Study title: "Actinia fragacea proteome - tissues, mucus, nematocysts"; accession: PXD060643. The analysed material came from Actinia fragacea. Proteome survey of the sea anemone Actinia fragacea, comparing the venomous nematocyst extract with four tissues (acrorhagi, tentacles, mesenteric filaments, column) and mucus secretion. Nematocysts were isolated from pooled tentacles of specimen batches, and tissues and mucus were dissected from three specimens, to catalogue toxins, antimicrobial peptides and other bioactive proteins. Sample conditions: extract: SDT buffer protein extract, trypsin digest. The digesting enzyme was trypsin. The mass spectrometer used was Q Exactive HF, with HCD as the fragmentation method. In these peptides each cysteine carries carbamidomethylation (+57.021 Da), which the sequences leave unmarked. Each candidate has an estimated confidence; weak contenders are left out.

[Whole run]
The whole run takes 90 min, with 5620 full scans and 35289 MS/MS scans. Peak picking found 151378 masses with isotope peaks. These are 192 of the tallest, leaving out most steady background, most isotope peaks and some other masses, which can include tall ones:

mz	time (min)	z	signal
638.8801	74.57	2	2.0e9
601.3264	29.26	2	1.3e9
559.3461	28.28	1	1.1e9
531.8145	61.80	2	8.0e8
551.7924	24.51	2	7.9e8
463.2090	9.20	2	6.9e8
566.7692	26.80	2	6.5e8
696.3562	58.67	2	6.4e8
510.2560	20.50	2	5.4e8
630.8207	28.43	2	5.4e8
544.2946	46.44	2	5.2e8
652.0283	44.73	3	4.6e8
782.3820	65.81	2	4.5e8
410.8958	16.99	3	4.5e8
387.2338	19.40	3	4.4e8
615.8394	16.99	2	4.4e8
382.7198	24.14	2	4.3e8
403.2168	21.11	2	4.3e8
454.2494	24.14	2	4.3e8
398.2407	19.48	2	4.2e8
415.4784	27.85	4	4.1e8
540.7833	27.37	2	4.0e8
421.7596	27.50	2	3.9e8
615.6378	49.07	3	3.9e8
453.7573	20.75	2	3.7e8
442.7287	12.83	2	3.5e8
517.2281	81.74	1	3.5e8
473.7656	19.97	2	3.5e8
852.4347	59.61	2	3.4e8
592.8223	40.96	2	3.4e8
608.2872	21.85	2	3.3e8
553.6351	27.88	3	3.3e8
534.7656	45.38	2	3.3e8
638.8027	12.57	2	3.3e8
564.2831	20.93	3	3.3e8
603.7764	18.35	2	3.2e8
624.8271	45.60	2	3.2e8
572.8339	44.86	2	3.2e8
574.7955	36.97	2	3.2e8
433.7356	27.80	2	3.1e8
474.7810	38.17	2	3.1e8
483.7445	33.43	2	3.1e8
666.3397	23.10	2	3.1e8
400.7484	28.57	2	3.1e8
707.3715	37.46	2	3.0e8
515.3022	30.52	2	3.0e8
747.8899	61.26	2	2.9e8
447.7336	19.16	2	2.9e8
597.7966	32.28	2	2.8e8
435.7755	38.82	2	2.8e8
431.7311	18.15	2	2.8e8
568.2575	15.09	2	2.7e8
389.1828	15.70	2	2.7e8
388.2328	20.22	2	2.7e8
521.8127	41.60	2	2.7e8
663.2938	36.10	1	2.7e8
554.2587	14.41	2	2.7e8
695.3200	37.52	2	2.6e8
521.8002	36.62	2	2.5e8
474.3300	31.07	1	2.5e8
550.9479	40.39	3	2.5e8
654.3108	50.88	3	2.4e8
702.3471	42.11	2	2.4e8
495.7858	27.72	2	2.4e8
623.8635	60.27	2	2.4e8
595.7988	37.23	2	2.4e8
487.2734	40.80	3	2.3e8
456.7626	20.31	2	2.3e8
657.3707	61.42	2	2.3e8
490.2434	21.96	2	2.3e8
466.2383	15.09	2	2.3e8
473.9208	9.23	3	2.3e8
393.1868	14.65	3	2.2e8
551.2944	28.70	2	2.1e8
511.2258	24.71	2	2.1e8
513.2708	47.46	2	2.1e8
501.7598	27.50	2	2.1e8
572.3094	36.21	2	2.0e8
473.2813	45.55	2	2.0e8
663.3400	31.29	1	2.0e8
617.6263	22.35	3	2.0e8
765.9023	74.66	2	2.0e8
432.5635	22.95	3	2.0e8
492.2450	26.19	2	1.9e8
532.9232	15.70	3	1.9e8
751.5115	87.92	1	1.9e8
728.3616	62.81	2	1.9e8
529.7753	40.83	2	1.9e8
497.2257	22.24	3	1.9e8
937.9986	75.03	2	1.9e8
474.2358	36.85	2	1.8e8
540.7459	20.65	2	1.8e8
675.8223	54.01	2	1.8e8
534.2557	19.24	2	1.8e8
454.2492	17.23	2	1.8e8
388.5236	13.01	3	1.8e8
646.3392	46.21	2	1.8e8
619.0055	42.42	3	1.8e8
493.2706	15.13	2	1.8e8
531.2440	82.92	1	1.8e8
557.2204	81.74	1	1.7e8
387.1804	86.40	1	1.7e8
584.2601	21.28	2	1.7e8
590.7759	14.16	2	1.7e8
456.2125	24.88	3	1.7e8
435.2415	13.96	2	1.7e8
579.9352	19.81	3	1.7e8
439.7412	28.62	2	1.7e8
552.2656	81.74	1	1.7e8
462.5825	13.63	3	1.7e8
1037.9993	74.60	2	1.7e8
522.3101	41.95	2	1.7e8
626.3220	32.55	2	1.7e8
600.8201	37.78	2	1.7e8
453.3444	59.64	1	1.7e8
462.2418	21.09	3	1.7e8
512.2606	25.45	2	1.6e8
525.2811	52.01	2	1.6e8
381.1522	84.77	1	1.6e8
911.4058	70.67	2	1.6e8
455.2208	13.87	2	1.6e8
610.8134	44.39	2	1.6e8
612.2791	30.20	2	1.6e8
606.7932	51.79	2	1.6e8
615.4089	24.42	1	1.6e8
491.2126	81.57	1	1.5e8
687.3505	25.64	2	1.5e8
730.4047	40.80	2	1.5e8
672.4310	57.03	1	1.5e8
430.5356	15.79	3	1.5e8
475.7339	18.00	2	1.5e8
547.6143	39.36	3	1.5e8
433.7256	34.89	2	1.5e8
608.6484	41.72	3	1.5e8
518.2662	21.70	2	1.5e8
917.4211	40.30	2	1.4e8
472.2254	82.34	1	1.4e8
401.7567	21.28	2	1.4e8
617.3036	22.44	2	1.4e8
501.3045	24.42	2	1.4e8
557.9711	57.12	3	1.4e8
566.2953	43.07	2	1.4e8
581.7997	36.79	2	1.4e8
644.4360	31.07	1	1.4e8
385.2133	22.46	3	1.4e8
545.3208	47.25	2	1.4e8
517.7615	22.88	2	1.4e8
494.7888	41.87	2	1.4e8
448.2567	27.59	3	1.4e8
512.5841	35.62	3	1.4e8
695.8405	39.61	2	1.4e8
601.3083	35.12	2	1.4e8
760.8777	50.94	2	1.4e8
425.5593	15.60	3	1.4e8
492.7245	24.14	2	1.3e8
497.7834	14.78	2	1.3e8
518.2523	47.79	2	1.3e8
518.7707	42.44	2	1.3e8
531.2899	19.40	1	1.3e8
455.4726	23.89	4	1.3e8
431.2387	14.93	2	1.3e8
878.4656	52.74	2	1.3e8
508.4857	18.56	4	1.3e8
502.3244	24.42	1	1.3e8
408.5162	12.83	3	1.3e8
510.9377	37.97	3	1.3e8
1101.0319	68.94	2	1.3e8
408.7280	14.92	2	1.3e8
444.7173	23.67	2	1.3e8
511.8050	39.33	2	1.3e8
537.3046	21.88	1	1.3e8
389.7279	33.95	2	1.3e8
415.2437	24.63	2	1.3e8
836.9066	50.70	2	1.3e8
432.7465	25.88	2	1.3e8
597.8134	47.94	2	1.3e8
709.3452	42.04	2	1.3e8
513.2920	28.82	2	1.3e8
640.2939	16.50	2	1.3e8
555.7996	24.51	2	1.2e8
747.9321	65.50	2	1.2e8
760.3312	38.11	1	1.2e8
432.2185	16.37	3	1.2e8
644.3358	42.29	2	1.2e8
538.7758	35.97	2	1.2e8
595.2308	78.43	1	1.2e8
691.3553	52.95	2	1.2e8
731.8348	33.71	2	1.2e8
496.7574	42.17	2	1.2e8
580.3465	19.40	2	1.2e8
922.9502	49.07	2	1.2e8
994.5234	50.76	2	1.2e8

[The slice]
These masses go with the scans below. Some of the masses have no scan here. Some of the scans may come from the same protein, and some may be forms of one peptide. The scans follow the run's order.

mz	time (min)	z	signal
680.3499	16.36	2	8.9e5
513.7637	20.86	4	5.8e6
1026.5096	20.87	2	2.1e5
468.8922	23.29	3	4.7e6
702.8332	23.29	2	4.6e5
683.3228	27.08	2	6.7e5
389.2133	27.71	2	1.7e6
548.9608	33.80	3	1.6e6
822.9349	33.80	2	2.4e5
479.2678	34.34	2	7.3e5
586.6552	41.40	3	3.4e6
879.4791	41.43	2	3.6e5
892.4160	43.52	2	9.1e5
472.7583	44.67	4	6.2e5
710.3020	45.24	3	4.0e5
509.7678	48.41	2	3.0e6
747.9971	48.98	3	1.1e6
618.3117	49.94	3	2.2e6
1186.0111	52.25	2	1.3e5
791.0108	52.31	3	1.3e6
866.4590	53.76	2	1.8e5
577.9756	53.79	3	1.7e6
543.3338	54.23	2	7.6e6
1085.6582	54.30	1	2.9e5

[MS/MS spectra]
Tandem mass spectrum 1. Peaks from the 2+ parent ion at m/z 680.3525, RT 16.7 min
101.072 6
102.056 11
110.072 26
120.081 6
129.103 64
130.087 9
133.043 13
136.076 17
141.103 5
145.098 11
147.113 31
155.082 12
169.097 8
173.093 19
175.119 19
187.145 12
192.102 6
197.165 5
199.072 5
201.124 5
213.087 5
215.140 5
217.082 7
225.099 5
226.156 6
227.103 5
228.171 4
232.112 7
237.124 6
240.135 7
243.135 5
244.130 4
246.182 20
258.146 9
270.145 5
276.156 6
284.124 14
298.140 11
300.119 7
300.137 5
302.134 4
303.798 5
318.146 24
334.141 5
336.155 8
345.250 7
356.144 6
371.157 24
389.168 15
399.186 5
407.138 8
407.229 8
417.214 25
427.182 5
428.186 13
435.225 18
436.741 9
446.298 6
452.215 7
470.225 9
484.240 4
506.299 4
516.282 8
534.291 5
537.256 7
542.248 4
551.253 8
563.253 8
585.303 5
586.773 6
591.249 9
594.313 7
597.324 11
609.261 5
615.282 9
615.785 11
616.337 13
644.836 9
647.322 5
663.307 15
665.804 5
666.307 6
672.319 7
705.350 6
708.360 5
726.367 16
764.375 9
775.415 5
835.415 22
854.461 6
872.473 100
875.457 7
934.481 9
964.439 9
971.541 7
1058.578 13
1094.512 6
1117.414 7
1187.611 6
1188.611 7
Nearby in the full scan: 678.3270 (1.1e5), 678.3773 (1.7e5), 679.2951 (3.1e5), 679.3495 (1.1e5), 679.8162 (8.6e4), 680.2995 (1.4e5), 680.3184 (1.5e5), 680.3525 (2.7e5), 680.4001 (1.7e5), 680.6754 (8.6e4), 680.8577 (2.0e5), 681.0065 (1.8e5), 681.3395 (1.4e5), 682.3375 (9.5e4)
Interpretation: ATESVPKEELEK (prob. 0.99)
Protein: GrpE protein homolog (LOC116305516, A0A6P8IZZ6, Actinia tenebrosa)
Matched peaks: 147.113: y1 +K; 276.156: y2 +E; 647.322: y5 +EEL; 775.415: y6 +K; 872.473: y7 +P; 436.741: y7^2; 971.541: y8 +V; 1058.578: y9 +S; 1187.611: y10 +E; 594.313: y10^2; 644.836: y11^2 +T; 173.093: b2 +AT; 302.134: b3 +E; 389.168: b4 +S; 129.103: y1-18; 130.087: y1-17; 258.146: y2-18; 854.461: y7-18; 585.303: y10-18^2; 155.082: b2-18; 284.124: b3-18; 371.157: b4-18; 470.225: b5-18; 145.098: a2; 484.240: internal PKEE; 597.324: internal PKEEL; 726.367: internal PKEELE; 102.056: Imm-E; 1188.611: y10 iso1

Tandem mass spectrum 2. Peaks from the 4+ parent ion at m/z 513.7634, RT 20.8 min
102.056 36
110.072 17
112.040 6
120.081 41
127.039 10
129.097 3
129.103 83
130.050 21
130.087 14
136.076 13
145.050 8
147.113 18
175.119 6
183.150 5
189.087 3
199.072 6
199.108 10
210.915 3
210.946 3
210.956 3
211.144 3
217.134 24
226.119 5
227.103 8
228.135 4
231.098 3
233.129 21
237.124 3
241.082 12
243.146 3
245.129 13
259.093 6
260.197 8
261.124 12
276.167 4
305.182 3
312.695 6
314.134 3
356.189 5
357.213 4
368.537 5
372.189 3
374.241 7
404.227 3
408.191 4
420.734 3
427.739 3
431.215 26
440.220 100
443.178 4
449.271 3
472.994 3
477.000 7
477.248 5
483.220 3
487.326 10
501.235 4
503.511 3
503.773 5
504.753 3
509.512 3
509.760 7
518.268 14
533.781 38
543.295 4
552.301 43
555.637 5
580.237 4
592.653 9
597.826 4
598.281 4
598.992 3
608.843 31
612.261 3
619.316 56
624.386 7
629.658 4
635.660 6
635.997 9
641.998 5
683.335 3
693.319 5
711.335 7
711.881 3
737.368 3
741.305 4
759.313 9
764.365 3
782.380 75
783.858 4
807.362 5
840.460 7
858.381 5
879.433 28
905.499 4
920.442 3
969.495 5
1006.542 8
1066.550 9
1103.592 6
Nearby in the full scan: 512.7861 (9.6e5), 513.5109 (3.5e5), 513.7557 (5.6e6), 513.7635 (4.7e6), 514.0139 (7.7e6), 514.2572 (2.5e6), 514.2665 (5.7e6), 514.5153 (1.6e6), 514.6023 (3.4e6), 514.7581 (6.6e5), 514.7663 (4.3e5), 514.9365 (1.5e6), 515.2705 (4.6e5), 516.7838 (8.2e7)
Interpretation: (ac)-SEENKEVKPESEHINLK (prob. 0.99)
Protein: Small ubiquitin-related modifier (LOC116302933, A0A6P8IMG7, Actinia tenebrosa)
Matched peaks: 147.113: y1 +K; 260.197: y2 +L; 374.241: y3 +N; 487.326: y4 +I; 624.386: y5 +H; 312.695: y5^2; 840.460: y7 +SE; 420.734: y7^2; 969.495: y8 +E; 1066.550: y9 +P; 533.781: y9^2; 356.189: y9^3; 597.826: y10^2 +K; 711.881: y12^2 +EV; 555.637: y14^3 +NK; 130.050: b1 +(ac)-S; 259.093: b2 +E; 759.313: b6; 858.381: b7 +V; 598.281: b15^3; 129.103: y1-18; 130.087: y1-17; 357.213: y3-17; 241.082: b2-18; 612.261: b5-18; 741.305: b6-18; 102.056: a1; 231.098: a2; 509.512: prec-17^4; 314.134: internal PES; 372.189: internal ENK; 443.178: internal PESE; 580.237: internal PESEH; 693.319: internal PESEHI; 110.072: Imm-H; 509.760: prec-17^4 iso1

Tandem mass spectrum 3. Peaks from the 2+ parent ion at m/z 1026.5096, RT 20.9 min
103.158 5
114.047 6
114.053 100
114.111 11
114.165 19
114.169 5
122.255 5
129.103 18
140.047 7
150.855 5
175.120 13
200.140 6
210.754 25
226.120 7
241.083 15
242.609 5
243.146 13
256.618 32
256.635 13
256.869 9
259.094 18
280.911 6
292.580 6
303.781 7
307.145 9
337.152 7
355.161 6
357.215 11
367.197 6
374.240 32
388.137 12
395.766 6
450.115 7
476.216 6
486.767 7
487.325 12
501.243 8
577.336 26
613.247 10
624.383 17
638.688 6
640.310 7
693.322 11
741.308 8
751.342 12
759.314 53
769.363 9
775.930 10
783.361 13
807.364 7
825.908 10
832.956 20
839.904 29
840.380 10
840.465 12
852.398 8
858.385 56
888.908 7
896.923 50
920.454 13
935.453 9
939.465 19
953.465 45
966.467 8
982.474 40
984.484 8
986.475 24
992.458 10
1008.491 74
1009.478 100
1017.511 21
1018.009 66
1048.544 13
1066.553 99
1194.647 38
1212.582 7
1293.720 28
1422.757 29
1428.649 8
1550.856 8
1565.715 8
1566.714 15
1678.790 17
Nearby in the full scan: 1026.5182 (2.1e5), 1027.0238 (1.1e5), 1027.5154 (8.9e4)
The same neutral mass as scan 2, in a different charge state and at about the same time. Shared peaks include scan 2's b2, b6, b7, y3, y4, y5, y7 and y9.
Interpretation: (ac)-SEENKEVKPESEHINLK (prob. 0.90)
Protein: Small ubiquitin-related modifier (LOC116302933, A0A6P8IMG7, Actinia tenebrosa)
Matched peaks: 374.240: y3 +NLK; 487.325: y4 +I; 624.383: y5 +H; 840.465: y7 +SE; 1066.553: y9 +PE; 1194.647: y10 +K; 1293.720: y11 +V; 1422.757: y12 +E; 1550.856: y13 +K; 775.930: y13^2; 832.956: y14^2 +N; 259.094: b2 +(ac)-SE; 388.137: b3 +E; 759.314: b6 +NKE; 858.385: b7 +V; 986.475: b8 +K; 1212.582: b10 +PE; 1428.649: b12 +SE; 1565.715: b13 +H; 783.361: b13^2; 1678.790: b14 +I; 839.904: b14^2; 896.923: b15^2 +N; 953.465: b16^2 +L; 129.103: y1-18; 357.215: y3-17; 1048.544: y9-18; 241.083: b2-18; 613.247: b5-17; 741.308: b6-18; 840.380: b7-18; 1017.511: prec-18^2; 1018.009: prec-17^2; 243.146: internal NK; 693.322: internal PESEHI; 1566.714: b13 iso1

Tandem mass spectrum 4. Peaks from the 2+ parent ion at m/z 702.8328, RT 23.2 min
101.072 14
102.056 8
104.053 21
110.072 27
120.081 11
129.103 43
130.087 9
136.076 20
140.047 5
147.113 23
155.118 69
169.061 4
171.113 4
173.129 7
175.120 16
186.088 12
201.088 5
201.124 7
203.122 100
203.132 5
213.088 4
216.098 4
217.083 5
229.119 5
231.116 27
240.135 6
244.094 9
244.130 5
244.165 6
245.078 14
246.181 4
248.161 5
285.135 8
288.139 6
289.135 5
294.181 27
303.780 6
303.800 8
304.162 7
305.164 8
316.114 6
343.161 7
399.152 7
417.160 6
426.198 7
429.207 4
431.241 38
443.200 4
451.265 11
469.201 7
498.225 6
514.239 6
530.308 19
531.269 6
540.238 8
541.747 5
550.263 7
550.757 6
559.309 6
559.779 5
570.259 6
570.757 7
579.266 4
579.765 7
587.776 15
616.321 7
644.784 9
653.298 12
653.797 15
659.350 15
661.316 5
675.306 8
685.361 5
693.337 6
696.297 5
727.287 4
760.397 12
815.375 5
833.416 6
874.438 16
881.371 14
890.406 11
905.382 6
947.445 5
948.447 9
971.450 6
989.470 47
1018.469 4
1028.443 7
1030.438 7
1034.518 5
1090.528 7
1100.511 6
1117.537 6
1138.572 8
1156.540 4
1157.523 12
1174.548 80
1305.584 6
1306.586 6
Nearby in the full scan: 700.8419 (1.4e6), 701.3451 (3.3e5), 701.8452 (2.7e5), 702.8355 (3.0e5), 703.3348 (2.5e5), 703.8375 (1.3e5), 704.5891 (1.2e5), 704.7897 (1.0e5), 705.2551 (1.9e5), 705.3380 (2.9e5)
Interpretation: VMGQDNTEVHFK (prob. 0.99)
Protein: Small ubiquitin-related modifier (LOC116302933, A0A6P8IMG7, Actinia tenebrosa)
Matched peaks: 147.113: y1 +K; 294.181: y2 +F; 431.241: y3 +H; 530.308: y4 +V; 659.350: y5 +E; 760.397: y6 +T; 874.438: y7 +N; 989.470: y8 +D; 1117.537: y9 +Q; 1174.548: y10 +G; 587.776: y10^2; 1305.584: y11 +M; 653.298: y11^2; 231.116: b2 +VM; 288.139: b3 +G; 129.103: y1-18; 130.087: y1-17; 429.207: y7-17^2; 971.450: y8-18; 1100.511: y9-17; 550.263: y9-18^2; 550.757: y9-17^2; 1156.540: y10-18; 1157.523: y10-17; 579.266: y10-17^2; 644.784: y11-17^2; 203.122: a2; 186.088: internal GQ; 201.124: internal EV-28; 216.098: internal NT; 229.119: internal EV; 244.094: internal QD; 285.135: internal HF; 101.072: Imm-Q; 102.056: Imm-E; 104.053: Imm-M; 110.072: Imm-H; 120.081: Imm-F; 653.797: y11^2 iso1; 1306.586: y11 iso1

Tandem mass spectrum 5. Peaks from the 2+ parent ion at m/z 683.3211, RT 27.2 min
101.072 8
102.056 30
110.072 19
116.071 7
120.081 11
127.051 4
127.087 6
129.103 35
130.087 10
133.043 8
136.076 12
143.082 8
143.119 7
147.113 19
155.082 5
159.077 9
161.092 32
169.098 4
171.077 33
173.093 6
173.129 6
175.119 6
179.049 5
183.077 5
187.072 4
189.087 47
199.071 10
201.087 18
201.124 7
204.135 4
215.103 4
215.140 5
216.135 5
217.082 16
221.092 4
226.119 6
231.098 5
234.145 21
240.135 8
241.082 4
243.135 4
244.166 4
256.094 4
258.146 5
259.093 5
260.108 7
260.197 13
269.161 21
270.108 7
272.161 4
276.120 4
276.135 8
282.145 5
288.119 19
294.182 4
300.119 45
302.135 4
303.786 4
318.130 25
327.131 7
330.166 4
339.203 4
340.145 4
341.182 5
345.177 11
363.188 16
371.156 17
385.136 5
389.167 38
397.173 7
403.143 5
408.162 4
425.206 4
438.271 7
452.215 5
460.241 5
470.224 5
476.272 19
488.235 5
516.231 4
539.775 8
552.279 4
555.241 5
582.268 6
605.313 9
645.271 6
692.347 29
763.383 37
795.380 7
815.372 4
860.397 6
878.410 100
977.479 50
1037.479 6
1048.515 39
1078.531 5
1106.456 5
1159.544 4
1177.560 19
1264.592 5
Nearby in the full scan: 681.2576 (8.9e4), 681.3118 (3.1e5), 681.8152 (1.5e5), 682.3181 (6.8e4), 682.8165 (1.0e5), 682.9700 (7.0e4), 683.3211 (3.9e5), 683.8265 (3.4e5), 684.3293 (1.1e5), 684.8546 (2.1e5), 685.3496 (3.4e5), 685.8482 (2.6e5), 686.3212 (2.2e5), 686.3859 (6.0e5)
Interpretation: TSEAVN(deam)ASELESK (prob. 0.99)
Protein: GrpE protein homolog (LOC116305516, A0A6P8IZZ6, Actinia tenebrosa)
Matched peaks: 147.113: y1 +K; 234.145: y2 +S; 363.188: y3 +E; 476.272: y4 +L; 605.313: y5 +E; 692.347: y6 +S; 763.383: y7 +A; 878.410: y8 +N(deam); 977.479: y9 +V; 1048.515: y10 +A; 1177.560: y11 +E; 1264.592: y12 +S; 189.087: b2 +TS; 318.130: b3 +E; 389.167: b4 +A; 488.235: b5 +V; 129.103: y1-18; 130.087: y1-17; 216.135: y2-18; 345.177: y3-18; 860.397: y8-18; 1159.544: y11-18; 171.077: b2-18; 300.119: b3-18; 371.156: b4-18; 470.224: b5-18; 161.092: a2; 460.241: a5; 159.077: internal AS; 173.093: internal EA-28; 183.077: internal EA-18; 187.072: internal N(deam)A; 199.071: internal SE-18; 201.087: internal EA; 215.103: internal VN(deam); 215.140: internal EL-28; 217.082: internal SE; 243.135: internal EL; 270.108: internal SEA-18; 288.119: internal SEA; 330.166: internal SEL; 403.143: internal N(deam)ASE; 102.056: Imm-E

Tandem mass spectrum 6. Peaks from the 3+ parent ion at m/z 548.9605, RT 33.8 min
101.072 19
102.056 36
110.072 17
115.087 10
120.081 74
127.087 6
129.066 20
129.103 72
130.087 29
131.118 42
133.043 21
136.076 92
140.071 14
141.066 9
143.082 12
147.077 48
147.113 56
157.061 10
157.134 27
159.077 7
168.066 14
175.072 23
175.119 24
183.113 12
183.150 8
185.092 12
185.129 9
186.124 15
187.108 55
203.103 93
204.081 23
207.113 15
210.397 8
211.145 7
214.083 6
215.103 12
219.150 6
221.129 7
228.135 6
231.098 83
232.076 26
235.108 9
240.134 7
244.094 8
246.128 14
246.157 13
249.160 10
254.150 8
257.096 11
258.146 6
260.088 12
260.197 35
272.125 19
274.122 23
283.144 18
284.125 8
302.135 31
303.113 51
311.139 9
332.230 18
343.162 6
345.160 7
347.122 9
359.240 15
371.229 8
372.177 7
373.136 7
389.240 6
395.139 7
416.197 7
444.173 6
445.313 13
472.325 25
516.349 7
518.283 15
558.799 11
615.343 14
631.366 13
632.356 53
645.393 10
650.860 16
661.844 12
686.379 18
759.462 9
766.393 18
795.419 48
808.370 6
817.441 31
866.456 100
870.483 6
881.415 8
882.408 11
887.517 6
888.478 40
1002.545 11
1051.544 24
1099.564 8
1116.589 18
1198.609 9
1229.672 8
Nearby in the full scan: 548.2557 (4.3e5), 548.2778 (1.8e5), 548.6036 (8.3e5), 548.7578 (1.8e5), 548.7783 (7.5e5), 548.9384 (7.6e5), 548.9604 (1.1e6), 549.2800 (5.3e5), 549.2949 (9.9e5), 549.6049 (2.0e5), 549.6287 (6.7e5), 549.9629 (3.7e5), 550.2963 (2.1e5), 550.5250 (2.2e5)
Interpretation: ICAALNDQKIEEIK (prob. 0.99)
Protein: Methyltransferase-like protein 27 (LOC116301139, A0A6P8IHB2, Actinia tenebrosa)
Matched peaks: 147.113: y1 +K; 260.197: y2 +I; 389.240: y3 +E; 518.283: y4 +E; 631.366: y5 +I; 759.462: y6 +K; 887.517: y7 +Q; 1002.545: y8 +D; 1116.589: y9 +N; 558.799: y9^2; 1229.672: y10 +L; 615.343: y10^2; 650.860: y11^2 +A; 686.379: y12^2 +A; 766.393: y13^2 +C; 274.122: b2 +IC; 345.160: b3 +A; 416.197: b4 +A; 129.103: y1-18; 130.087: y1-17; 371.229: y3-18; 1099.564: y9-17; 246.128: a2; 101.072: Imm-Q; 102.056: Imm-E; 133.043: Imm-C(cam)

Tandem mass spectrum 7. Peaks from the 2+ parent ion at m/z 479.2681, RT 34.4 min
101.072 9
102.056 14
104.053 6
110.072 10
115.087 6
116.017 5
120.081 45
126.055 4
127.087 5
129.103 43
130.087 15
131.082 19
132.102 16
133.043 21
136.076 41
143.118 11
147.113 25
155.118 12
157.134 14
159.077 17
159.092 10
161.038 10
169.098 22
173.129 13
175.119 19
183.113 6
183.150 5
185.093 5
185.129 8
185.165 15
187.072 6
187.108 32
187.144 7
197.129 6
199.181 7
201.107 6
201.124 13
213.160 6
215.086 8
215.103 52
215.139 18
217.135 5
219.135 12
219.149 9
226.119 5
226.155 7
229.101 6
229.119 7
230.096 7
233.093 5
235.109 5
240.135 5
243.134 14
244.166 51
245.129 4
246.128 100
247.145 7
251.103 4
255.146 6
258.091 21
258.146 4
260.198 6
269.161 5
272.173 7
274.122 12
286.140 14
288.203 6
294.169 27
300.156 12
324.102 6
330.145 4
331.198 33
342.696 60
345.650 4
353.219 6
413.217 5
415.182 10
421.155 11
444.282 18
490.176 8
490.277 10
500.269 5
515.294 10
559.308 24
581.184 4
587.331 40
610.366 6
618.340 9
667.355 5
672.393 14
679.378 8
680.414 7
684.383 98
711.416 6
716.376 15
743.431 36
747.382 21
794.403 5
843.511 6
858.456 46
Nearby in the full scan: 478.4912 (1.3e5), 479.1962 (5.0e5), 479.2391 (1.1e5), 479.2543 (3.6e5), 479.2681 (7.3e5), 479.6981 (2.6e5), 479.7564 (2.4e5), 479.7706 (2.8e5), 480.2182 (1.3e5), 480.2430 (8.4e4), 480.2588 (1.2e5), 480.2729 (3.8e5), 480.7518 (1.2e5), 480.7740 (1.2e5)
Interpretation: VDALDISPK (prob. 0.99)
Protein: Methyltransferase-like protein 27 (LOC116301139, A0A6P8IHB2, Actinia tenebrosa)
Matched peaks: 147.113: y1 +K; 244.166: y2 +P; 331.198: y3 +S; 444.282: y4 +I; 559.308: y5 +D; 672.393: y6 +L; 743.431: y7 +A; 858.456: y8 +D; 215.103: b2 +VD; 286.140: b3 +A; 129.103: y1-18; 130.087: y1-17; 226.155: y2-18; 187.108: a2; 258.146: a3; 300.156: internal DAL; 415.182: internal DALD

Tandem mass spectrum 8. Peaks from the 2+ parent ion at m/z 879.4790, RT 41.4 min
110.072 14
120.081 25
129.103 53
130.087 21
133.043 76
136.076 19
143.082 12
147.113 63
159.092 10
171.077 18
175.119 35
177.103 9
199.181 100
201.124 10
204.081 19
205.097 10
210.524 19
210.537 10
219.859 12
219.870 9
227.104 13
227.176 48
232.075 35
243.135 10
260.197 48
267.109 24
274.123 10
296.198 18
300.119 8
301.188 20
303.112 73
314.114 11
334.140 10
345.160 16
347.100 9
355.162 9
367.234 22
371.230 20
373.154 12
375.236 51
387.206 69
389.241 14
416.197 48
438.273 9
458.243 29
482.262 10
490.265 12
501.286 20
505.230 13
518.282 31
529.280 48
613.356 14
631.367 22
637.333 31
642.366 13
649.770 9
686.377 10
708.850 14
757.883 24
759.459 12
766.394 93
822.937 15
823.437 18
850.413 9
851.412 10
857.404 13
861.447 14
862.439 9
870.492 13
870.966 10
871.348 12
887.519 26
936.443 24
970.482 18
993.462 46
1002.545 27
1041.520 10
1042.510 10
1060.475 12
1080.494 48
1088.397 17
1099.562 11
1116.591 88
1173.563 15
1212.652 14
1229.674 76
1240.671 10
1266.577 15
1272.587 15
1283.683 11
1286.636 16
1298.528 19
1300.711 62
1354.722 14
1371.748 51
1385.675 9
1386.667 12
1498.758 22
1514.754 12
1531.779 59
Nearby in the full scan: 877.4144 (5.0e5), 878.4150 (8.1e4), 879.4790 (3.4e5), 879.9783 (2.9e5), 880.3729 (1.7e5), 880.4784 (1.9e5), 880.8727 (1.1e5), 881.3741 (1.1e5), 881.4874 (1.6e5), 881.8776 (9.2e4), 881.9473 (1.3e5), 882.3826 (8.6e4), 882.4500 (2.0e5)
Against scan 6, this peptide measures about 113.08 Da heavier. Shared peaks include that scan's y5, y6, y7, y8, y9, y10, y12^2 and y13^2. Shifted by that mass: that scan's b2 to 387.206 (b3 here), b3 to 458.243 (b4 here), b4 to 529.280 (b5 here).
Interpretation: IICAALNDQKIEEIK (prob. 0.99)
Protein: Methyltransferase-like protein 27 (LOC116301139, A0A6P8IHB2, Actinia tenebrosa)
Matched peaks: 147.113: y1 +K; 260.197: y2 +I; 389.241: y3 +E; 518.282: y4 +E; 631.367: y5 +I; 759.459: y6 +K; 887.519: y7 +Q; 1002.545: y8 +D; 1116.591: y9 +N; 1229.674: y10 +L; 1300.711: y11 +A; 1371.748: y12 +A; 686.377: y12^2; 1531.779: y13 +C; 766.394: y13^2; 822.937: y14^2 +I; 227.176: b2 +II; 387.206: b3 +C; 458.243: b4 +A; 529.280: b5 +A; 642.366: b6 +L; 1240.671: b11; 1498.758: b13 +EE; 129.103: y1-18; 130.087: y1-17; 371.230: y3-18; 613.356: y5-18; 870.492: y7-17; 1099.562: y9-17; 1212.652: y10-17; 1283.683: y11-17; 1354.722: y12-17; 1514.754: y13-17; 757.883: y13-17^2; 199.181: a2; 501.286: a5; 870.966: prec-17^2; 143.082: internal AA; 204.081: internal CA-28; 232.075: internal CA; 243.135: internal IE; 274.123: internal IC; 303.112: internal CAA; 345.160: internal ICA; 416.197: internal ICAA; 133.043: Imm-C(cam); 823.437: y14^2 iso1

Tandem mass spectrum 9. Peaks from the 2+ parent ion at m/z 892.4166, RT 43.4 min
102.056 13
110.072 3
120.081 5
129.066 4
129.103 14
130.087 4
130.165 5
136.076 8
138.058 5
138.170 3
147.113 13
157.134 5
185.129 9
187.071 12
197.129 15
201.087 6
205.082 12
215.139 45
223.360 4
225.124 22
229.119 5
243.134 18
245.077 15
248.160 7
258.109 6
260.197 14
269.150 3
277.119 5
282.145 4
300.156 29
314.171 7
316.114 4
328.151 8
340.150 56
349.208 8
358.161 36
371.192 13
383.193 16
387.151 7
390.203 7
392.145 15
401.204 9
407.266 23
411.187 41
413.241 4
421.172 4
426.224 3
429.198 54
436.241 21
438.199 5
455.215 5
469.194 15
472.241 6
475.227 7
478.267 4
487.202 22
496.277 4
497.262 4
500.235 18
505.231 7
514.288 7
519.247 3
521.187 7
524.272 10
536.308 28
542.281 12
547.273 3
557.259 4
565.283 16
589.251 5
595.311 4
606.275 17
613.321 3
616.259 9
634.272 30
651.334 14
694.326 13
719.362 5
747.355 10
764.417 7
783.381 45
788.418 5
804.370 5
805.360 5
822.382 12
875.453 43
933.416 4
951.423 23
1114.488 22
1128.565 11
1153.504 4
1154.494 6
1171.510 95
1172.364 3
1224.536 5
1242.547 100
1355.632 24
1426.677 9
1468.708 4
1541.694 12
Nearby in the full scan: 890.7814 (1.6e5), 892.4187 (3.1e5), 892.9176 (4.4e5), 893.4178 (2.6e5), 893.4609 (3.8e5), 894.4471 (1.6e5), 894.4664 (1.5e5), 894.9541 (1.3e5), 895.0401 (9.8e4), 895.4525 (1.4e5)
Interpretation: EIDALAGYEQEESTTK (prob. 0.99)
Protein: heme oxygenase (biliverdin-producing) (LOC116298139, A0A6P8I4I4, Actinia tenebrosa)
Matched peaks: 147.113: y1 +K; 248.160: y2 +T; 349.208: y3 +T; 436.241: y4 +S; 565.283: y5 +E; 694.326: y6 +E; 822.382: y7 +Q; 951.423: y8 +E; 1114.488: y9 +Y; 1171.510: y10 +G; 1242.547: y11 +A; 1355.632: y12 +L; 1426.677: y13 +A; 1541.694: y14 +D; 243.134: b2 +EI; 358.161: b3 +D; 429.198: b4 +A; 542.281: b5 +L; 613.321: b6 +A; 129.103: y1-18; 130.087: y1-17; 547.273: y5-18; 804.370: y7-18; 805.360: y7-17; 933.416: y8-18; 1153.504: y10-18; 1154.494: y10-17; 1224.536: y11-18; 225.124: b2-18; 340.150: b3-18; 411.187: b4-18; 524.272: b5-18; 595.311: b6-18; 102.056: a1; 215.139: a2; 401.204: a4; 514.288: a5; 129.066: internal AG; 157.134: internal AL-28; 185.129: internal AL; 187.071: internal DA; 229.119: internal ID; 258.109: internal EQ; 300.156: internal IDA; 371.192: internal DALA; 387.151: internal EQE; 413.241: internal IDAL; 421.172: internal YEQ; 136.076: Imm-Y

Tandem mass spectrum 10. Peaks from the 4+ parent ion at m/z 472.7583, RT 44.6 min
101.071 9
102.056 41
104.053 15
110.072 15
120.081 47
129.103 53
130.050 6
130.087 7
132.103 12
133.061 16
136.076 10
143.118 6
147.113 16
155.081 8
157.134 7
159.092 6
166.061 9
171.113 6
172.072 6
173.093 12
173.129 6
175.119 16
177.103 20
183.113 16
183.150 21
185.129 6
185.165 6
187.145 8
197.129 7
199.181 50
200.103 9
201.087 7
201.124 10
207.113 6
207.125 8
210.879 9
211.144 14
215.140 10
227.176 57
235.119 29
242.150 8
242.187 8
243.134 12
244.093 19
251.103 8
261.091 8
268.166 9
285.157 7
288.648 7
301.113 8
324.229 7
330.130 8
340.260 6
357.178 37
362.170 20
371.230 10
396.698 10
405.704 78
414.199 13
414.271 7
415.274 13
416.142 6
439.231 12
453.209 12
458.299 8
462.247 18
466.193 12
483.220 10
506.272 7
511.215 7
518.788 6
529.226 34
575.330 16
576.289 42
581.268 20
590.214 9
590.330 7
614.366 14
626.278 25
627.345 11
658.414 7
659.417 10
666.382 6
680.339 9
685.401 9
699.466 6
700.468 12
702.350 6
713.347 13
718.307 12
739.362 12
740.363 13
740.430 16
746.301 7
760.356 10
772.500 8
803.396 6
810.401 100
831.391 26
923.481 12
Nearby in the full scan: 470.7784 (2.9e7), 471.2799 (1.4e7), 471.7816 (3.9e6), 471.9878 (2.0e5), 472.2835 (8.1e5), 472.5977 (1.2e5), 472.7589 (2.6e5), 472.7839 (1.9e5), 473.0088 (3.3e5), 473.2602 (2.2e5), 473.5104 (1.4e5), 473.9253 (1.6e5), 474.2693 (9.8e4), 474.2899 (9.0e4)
Interpretation: IGNEDPILLIPHHYTR (prob. 0.99)
Protein: heme oxygenase (biliverdin-producing) (LOC116298139, A0A6P8I4I4, Actinia tenebrosa)
Matched peaks: 175.119: y1 +R; 439.231: y3 +YT; 576.289: y4 +H; 288.648: y4^2; 713.347: y5 +H; 357.178: y5^2; 810.401: y6 +P; 405.704: y6^2; 923.481: y7 +I; 462.247: y7^2; 518.788: y8^2 +L; 575.330: y9^2 +L; 171.113: b2 +IG; 285.157: b3 +N; 414.199: b4 +E; 529.226: b5 +D; 626.278: b6 +P; 739.362: b7 +I; 396.698: y6-18^2; 511.215: b5-18; 143.118: a2; 301.113: internal GNE; 324.229: internal PIL; 340.260: internal ILL; 416.142: internal GNED; 102.056: Imm-E; 110.072: Imm-H; 136.076: Imm-Y

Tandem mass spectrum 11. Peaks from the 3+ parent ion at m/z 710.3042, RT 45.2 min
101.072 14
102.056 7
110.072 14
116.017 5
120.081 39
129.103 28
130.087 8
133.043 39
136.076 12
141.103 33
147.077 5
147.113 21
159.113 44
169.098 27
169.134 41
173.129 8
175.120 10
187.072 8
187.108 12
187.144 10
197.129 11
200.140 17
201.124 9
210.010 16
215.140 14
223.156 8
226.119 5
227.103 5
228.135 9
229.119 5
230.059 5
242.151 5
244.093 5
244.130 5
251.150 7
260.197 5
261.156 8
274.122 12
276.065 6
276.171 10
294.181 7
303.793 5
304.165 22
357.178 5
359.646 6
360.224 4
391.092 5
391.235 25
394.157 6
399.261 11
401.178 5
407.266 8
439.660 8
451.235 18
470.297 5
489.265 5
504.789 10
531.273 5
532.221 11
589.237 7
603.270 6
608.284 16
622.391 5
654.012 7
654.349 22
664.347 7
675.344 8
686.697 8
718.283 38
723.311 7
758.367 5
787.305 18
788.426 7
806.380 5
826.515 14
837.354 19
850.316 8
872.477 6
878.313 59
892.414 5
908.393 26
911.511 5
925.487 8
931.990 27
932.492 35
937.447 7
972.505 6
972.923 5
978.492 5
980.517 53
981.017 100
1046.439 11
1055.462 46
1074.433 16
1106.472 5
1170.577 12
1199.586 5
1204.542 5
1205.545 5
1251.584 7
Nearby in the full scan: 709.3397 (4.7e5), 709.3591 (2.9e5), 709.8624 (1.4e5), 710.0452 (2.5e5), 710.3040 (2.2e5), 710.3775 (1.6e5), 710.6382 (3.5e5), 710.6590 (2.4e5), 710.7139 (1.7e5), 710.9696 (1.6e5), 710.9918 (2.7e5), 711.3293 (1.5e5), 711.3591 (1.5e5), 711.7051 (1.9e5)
Interpretation: REDMGECPVFANDGCPFK (prob. 0.99)
Protein: heme oxygenase (biliverdin-producing) (LOC116298139, A0A6P8I4I4, Actinia tenebrosa)
Matched peaks: 147.113: y1 +K; 294.181: y2 +F; 391.235: y3 +P; 608.284: y5 +GC; 723.311: y6 +D; 837.354: y7 +N; 908.393: y8 +A; 1055.462: y9 +F; 1251.584: y11 +PV; 401.178: b3 +RED; 532.221: b4 +M; 589.237: b5 +G; 718.283: b6 +E; 359.646: b6^2; 878.313: b7 +C; 439.660: b7^2; 1074.433: b9 +PV; 129.103: y1-18; 130.087: y1-17; 276.171: y2-18; 850.316: a7; 1046.439: a9; 102.056: Imm-E; 120.081: Imm-F; 133.043: Imm-C(cam)

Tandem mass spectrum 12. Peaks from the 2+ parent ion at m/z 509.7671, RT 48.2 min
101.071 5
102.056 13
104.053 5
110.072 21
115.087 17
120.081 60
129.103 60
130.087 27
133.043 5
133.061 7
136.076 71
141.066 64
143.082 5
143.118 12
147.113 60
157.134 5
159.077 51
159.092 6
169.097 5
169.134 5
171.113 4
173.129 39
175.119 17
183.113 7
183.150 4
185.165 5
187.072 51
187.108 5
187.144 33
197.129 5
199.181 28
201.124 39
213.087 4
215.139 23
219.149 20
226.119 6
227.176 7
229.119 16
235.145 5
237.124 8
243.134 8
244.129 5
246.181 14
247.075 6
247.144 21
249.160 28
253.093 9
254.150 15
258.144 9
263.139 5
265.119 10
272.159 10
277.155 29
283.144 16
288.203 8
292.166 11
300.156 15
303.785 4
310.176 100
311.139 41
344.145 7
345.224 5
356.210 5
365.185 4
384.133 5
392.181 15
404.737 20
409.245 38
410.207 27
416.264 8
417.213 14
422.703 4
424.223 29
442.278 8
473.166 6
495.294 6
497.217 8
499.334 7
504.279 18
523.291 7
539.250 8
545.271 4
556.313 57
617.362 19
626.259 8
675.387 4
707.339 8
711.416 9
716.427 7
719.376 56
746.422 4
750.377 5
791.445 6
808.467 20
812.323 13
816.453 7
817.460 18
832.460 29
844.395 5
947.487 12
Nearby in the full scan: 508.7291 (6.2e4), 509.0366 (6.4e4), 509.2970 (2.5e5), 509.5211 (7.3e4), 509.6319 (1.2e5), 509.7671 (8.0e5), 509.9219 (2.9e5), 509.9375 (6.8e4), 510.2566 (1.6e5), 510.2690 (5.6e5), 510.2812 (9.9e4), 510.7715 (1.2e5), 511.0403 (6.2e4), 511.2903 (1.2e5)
Interpretation: ADLYFVYK (prob. 0.99)
Protein: heme oxygenase (biliverdin-producing) (LOC116298139, A0A6P8I4I4, Actinia tenebrosa)
Matched peaks: 147.113: y1 +K; 310.176: y2 +Y; 409.245: y3 +V; 556.313: y4 +F; 719.376: y5 +Y; 832.460: y6 +L; 947.487: y7 +D; 187.072: b2 +AD; 300.156: b3 +L; 129.103: y1-18; 130.087: y1-17; 292.166: y2-18; 159.077: a2; 272.159: a3; 392.181: internal DLY; 410.207: internal YFV; 424.223: internal LYF; 523.291: internal LYFV; 539.250: internal DLYF; 120.081: Imm-F; 136.076: Imm-Y

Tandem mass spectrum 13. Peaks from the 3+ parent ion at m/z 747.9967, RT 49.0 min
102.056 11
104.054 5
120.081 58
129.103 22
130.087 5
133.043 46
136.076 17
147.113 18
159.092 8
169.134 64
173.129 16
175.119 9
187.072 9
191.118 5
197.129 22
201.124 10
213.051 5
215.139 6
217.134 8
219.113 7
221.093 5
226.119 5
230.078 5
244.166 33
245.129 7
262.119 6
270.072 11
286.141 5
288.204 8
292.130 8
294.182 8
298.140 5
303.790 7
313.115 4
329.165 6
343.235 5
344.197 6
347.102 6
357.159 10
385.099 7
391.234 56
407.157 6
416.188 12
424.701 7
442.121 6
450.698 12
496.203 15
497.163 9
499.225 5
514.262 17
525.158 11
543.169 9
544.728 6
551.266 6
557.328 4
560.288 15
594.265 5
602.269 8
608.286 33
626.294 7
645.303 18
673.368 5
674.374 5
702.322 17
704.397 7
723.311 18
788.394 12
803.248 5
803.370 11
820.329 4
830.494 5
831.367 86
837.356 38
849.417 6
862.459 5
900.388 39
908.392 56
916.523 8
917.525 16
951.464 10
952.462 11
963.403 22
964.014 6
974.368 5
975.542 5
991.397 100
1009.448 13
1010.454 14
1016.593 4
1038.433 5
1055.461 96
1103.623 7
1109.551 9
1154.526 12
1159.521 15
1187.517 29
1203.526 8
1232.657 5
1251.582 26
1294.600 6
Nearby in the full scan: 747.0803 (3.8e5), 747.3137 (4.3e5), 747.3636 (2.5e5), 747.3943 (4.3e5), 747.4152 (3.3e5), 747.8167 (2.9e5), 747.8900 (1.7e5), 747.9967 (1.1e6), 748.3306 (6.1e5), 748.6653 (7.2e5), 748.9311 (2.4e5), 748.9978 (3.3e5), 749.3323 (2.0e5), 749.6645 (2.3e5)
Compared with scan 11, this peptide measures about 113.08 Da heavier. Recurring here: that scan's y2, y3, y5, y6, y7, y8, y9 and y11. Moved by the same mass, divided by the ion's charge: scan 11's b3 to 514.262 (b4 here), b4 to 645.303 (b5 here), b5 to 702.322 (b6 here), b6 to 831.367 (b7 here), b6^2 to 416.188 (b7^2 here).
Interpretation: LREDMGECPVFANDGCPFK (prob. 0.99)
Protein: heme oxygenase (biliverdin-producing) (LOC116298139, A0A6P8I4I4, Actinia tenebrosa)
Matched peaks: 147.113: y1 +K; 294.182: y2 +F; 391.234: y3 +P; 551.266: y4 +C; 608.286: y5 +G; 723.311: y6 +D; 837.356: y7 +N; 908.392: y8 +A; 1055.461: y9 +F; 1154.526: y10 +V; 1251.582: y11 +P; 626.294: y11^2; 514.262: b4; 645.303: b5 +M; 702.322: b6 +G; 831.367: b7 +E; 416.188: b7^2; 991.397: b8 +C; 496.203: b8^2; 544.728: b9^2 +P; 1187.517: b10 +V; 594.265: b10^2; 129.103: y1-18; 130.087: y1-17; 820.329: y7-17; 1038.433: y9-17; 191.118: b3-18^2; 974.368: b8-17; 803.370: a7; 963.403: a8; 1159.521: a10; 169.134: internal PV-28; 187.072: internal GE; 197.129: internal PV; 217.134: internal PF-28; 219.113: internal FA; 230.078: internal ND; 245.129: internal PF; 344.197: internal PVF; 347.102: internal GEC; 357.159: internal CPV; 102.056: Imm-E; 104.054: Imm-M; 120.081: Imm-F; 133.043: Imm-C(cam)

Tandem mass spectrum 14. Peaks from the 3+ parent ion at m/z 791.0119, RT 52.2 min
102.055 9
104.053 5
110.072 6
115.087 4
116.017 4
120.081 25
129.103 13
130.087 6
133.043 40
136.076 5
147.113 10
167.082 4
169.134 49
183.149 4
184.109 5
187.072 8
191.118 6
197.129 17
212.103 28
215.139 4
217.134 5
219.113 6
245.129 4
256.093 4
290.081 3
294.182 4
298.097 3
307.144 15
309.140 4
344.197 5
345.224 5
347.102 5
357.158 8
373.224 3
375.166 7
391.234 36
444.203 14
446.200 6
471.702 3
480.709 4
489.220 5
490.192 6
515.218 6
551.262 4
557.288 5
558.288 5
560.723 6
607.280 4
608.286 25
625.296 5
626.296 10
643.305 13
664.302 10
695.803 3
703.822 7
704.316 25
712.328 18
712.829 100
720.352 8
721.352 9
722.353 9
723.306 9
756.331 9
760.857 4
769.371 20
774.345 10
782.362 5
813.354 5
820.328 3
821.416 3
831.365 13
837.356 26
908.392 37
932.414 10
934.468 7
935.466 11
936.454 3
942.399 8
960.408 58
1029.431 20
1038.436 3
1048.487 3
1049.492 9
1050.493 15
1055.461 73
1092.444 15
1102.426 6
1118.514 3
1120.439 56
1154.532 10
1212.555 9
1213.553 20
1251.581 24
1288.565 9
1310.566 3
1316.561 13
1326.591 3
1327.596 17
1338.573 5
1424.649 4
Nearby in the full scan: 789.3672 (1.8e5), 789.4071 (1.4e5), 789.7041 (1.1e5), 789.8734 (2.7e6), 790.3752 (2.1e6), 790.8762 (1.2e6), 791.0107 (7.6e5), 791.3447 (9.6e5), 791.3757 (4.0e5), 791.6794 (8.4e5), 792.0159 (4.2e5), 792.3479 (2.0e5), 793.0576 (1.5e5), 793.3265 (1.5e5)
Compared with scan 13, the neutral mass is about 129.05 Da heavier. The peaks in common include that scan's y5, y6, y7, y8, y9, y10, y11 and y11^2. Moved by the same mass, divided by the ion's charge: that scan's b4 to 643.305 (b5 here), b5 to 774.345 (b6 here), b6 to 831.365 (b7 here), b7 to 960.408 (b8 here), b7^2 to 480.709 (b8^2 here).
Interpretation: ELREDMGECPVFANDGCPFK (prob. 0.99)
Protein: heme oxygenase (biliverdin-producing) (LOC116298139, A0A6P8I4I4, Actinia tenebrosa)
Matched peaks: 147.113: y1 +K; 294.182: y2 +F; 391.234: y3 +P; 551.262: y4 +C; 608.286: y5 +G; 723.306: y6 +D; 837.356: y7 +N; 908.392: y8 +A; 1055.461: y9 +F; 1154.532: y10 +V; 1251.581: y11 +P; 626.296: y11^2; 643.305: b5; 774.345: b6 +M; 831.365: b7 +G; 960.408: b8 +E; 480.709: b8^2; 1120.439: b9 +C; 560.723: b9^2; 1316.561: b11 +PV; 129.103: y1-18; 130.087: y1-17; 373.224: y3-18; 820.328: y7-17; 1038.436: y9-17; 191.118: b3-18^2; 625.296: b5-18; 756.331: b6-18; 813.354: b7-18; 942.399: b8-18; 471.702: b8-18^2; 1102.426: b9-18; 102.055: a1; 215.139: a2; 932.414: a8; 1092.444: a9; 1288.565: a11; 169.134: internal PV-28; 187.072: internal GE; 197.129: internal PV; 217.134: internal PF-28; 219.113: internal FA; 245.129: internal PF; 290.081: internal EC; 344.197: internal PVF; 347.102: internal GEC; 357.158: internal CPV; 104.053: Imm-M; 120.081: Imm-F; 133.043: Imm-C(cam)

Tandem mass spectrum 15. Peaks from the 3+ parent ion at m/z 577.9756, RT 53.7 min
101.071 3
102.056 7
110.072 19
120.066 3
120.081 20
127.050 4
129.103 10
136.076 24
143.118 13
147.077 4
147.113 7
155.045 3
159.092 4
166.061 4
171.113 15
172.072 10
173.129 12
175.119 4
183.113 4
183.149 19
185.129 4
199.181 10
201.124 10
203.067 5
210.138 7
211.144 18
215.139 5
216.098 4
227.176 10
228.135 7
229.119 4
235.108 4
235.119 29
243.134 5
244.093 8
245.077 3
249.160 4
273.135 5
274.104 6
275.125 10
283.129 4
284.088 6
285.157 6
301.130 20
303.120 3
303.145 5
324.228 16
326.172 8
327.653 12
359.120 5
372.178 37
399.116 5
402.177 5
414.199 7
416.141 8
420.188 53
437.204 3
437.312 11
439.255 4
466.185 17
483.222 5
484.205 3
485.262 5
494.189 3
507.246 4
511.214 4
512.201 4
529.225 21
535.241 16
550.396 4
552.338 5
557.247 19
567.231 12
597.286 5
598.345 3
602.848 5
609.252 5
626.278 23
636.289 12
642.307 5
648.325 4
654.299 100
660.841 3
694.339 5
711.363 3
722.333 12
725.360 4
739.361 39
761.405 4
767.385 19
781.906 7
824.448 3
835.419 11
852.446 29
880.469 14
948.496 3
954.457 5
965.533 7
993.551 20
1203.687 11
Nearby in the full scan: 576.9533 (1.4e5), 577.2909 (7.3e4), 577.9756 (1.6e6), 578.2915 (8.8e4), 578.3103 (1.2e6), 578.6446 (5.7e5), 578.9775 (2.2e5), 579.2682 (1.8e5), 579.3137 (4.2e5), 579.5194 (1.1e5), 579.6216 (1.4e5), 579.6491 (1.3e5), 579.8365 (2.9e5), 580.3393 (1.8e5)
Compared with scan 10, the neutral mass is about 156.10 Da lighter. Recurring here: that scan's b2, b3, b4, b5, b6 and b7. Moved by the same mass, divided by the ion's charge: that scan's y3 to 283.129 (y2 here), y4 to 420.188 (y3 here), y5 to 557.247 (y4 here), y6 to 654.299 (y5 here), y6^2 to 327.653 (y5^2 here).
Interpretation: IGNEDPILLIPHHYT (prob. 0.99)
Protein: heme oxygenase (biliverdin-producing) (LOC116298139, A0A6P8I4I4, Actinia tenebrosa)
Matched peaks: 120.066: y1 +T; 283.129: y2 +Y; 420.188: y3 +H; 557.247: y4 +H; 654.299: y5 +P; 327.653: y5^2; 767.385: y6 +I; 880.469: y7 +L; 993.551: y8 +L; 1203.687: y10 +PI; 171.113: b2 +IG; 285.157: b3 +N; 414.199: b4 +E; 529.225: b5 +D; 626.278: b6 +P; 739.361: b7 +I; 852.446: b8 +L; 965.533: b9 +L; 102.056: y1-18; 402.177: y3-18; 636.289: y5-18; 511.214: b5-18; 512.201: b5-17; 609.252: b6-17; 722.333: b7-17; 835.419: b8-17; 948.496: b9-17; 143.118: a2; 711.363: a7; 824.448: a8; 172.072: internal GN; 183.149: internal PI-28; 199.181: internal IL-28; 211.144: internal PI; 216.098: internal NE-28; 227.176: internal IL; 235.119: internal PH; 244.093: internal NE; 245.077: internal ED; 273.135: internal HY-28; 275.125: internal HH; 301.130: internal HY; 324.228: internal PIL; 326.172: internal DPI; 359.120: internal NED; 372.178: internal PHH; 416.141: internal GNED; 437.312: internal PILL; 439.255: internal DPIL; 485.262: internal IPHH; 535.241: internal PHHY; 550.396: internal PILLI; 110.072: Imm-H; 136.076: Imm-Y

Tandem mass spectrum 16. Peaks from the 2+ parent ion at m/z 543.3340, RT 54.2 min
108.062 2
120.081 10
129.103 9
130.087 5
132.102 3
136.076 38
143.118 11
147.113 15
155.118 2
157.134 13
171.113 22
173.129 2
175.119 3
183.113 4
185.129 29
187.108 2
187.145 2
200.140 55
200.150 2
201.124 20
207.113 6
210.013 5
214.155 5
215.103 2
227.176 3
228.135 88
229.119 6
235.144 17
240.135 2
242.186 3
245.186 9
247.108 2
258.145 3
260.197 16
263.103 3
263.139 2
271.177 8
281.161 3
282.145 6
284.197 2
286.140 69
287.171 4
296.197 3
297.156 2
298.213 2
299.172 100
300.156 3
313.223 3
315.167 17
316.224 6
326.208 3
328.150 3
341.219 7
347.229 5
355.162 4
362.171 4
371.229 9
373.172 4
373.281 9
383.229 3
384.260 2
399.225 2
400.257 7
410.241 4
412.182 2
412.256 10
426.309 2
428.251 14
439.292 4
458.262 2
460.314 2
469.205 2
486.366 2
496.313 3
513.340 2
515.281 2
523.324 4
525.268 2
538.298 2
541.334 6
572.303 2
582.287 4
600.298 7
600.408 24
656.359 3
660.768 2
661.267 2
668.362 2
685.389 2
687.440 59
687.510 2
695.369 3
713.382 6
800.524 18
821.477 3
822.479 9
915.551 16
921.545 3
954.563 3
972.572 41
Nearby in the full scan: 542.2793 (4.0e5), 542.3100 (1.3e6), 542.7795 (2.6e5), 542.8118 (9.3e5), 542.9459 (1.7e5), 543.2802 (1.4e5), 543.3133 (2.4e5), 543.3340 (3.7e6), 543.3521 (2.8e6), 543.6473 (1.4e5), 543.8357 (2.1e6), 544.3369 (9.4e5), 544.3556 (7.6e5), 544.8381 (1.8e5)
Interpretation: LGDLSGGLILK (prob. 0.99)
Protein: heme oxygenase (biliverdin-producing) (LOC116298139, A0A6P8I4I4, Actinia tenebrosa)
Matched peaks: 147.113: y1 +K; 260.197: y2 +L; 373.281: y3 +I; 486.366: y4 +L; 600.408: y6 +GG; 687.440: y7 +S; 800.524: y8 +L; 915.551: y9 +D; 972.572: y10 +G; 171.113: b2 +LG; 286.140: b3 +D; 399.225: b4 +L; 600.298: b7 +SGG; 713.382: b8 +L; 129.103: y1-18; 130.087: y1-17; 242.186: y2-18; 954.563: y10-18; 525.268: b6-18; 582.287: b7-18; 695.369: b8-18; 921.545: b10-18; 143.118: a2; 258.145: a3; 371.229: a4; 572.303: a7; 685.389: a8; 228.135: internal GGL; 284.197: internal GLI; 315.167: internal LSGG; 341.219: internal GGLI; 373.172: internal GDLS

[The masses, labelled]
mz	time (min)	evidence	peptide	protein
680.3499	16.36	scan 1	ATESVPKEELEK	GrpE protein homolog (A0A6P8IZZ6)
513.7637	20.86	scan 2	(ac)-SEENKEVKPESEHINLK	Small ubiquitin-related modifier (A0A6P8IMG7)
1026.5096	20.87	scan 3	(ac)-SEENKEVKPESEHINLK	Small ubiquitin-related modifier (A0A6P8IMG7)
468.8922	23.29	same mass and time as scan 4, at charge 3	VMGQDNTEVHFK	Small ubiquitin-related modifier (A0A6P8IMG7)
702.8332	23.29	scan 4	VMGQDNTEVHFK	Small ubiquitin-related modifier (A0A6P8IMG7)
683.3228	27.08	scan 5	TSEAVN(deam)ASELESK	GrpE protein homolog (A0A6P8IZZ6)
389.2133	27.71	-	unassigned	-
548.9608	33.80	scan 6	ICAALNDQKIEEIK	Methyltransferase-like protein 27 (A0A6P8IHB2)
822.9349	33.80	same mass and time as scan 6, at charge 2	ICAALNDQKIEEIK	Methyltransferase-like protein 27 (A0A6P8IHB2)
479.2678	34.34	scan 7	VDALDISPK	Methyltransferase-like protein 27 (A0A6P8IHB2)
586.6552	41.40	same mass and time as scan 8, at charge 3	IICAALNDQKIEEIK	Methyltransferase-like protein 27 (A0A6P8IHB2)
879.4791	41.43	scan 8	IICAALNDQKIEEIK	Methyltransferase-like protein 27 (A0A6P8IHB2)
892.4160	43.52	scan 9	EIDALAGYEQEESTTK	heme oxygenase (biliverdin-producing) (A0A6P8I4I4)
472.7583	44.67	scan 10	IGNEDPILLIPHHYTR	heme oxygenase (biliverdin-producing) (A0A6P8I4I4)
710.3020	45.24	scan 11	REDMGECPVFANDGCPFK	heme oxygenase (biliverdin-producing) (A0A6P8I4I4)
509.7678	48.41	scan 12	ADLYFVYK	heme oxygenase (biliverdin-producing) (A0A6P8I4I4)
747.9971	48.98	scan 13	LREDMGECPVFANDGCPFK	heme oxygenase (biliverdin-producing) (A0A6P8I4I4)
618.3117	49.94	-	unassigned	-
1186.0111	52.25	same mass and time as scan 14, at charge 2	ELREDMGECPVFANDGCPFK	heme oxygenase (biliverdin-producing) (A0A6P8I4I4)
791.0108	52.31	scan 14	ELREDMGECPVFANDGCPFK	heme oxygenase (biliverdin-producing) (A0A6P8I4I4)
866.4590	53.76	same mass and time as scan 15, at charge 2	IGNEDPILLIPHHYT	heme oxygenase (biliverdin-producing) (A0A6P8I4I4)
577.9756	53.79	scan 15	IGNEDPILLIPHHYT	heme oxygenase (biliverdin-producing) (A0A6P8I4I4)
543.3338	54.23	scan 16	LGDLSGGLILK	heme oxygenase (biliverdin-producing) (A0A6P8I4I4)
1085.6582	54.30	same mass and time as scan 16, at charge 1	LGDLSGGLILK	heme oxygenase (biliverdin-producing) (A0A6P8I4I4)

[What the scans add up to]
- Scans 1 and 5: 2 peptides of GrpE protein homolog (LOC116305516, A0A6P8IZZ6, Actinia tenebrosa). These scans cover residues 57-69 and 134-145 of its 230 residues.
- Scans 2, 3 and 4: 2 peptides of Small ubiquitin-related modifier (LOC116302933, A0A6P8IMG7, Actinia tenebrosa). These scans cover residues 2-30 of its 91 residues.
- Scans 6, 7 and 8: 3 peptides of Methyltransferase-like protein 27 (LOC116301139, A0A6P8IHB2, Actinia tenebrosa). These scans cover residues 91-99 and 113-127 of its 224 residues.
- Scans 9, 10, 11, 12, 13, 14, 15 and 16: 8 peptides of heme oxygenase (biliverdin-producing) (LOC116298139, A0A6P8I4I4, Actinia tenebrosa). These scans cover residues 174-193, 278-285, 347-362, 364-374 and 442-457 of its 530 residues.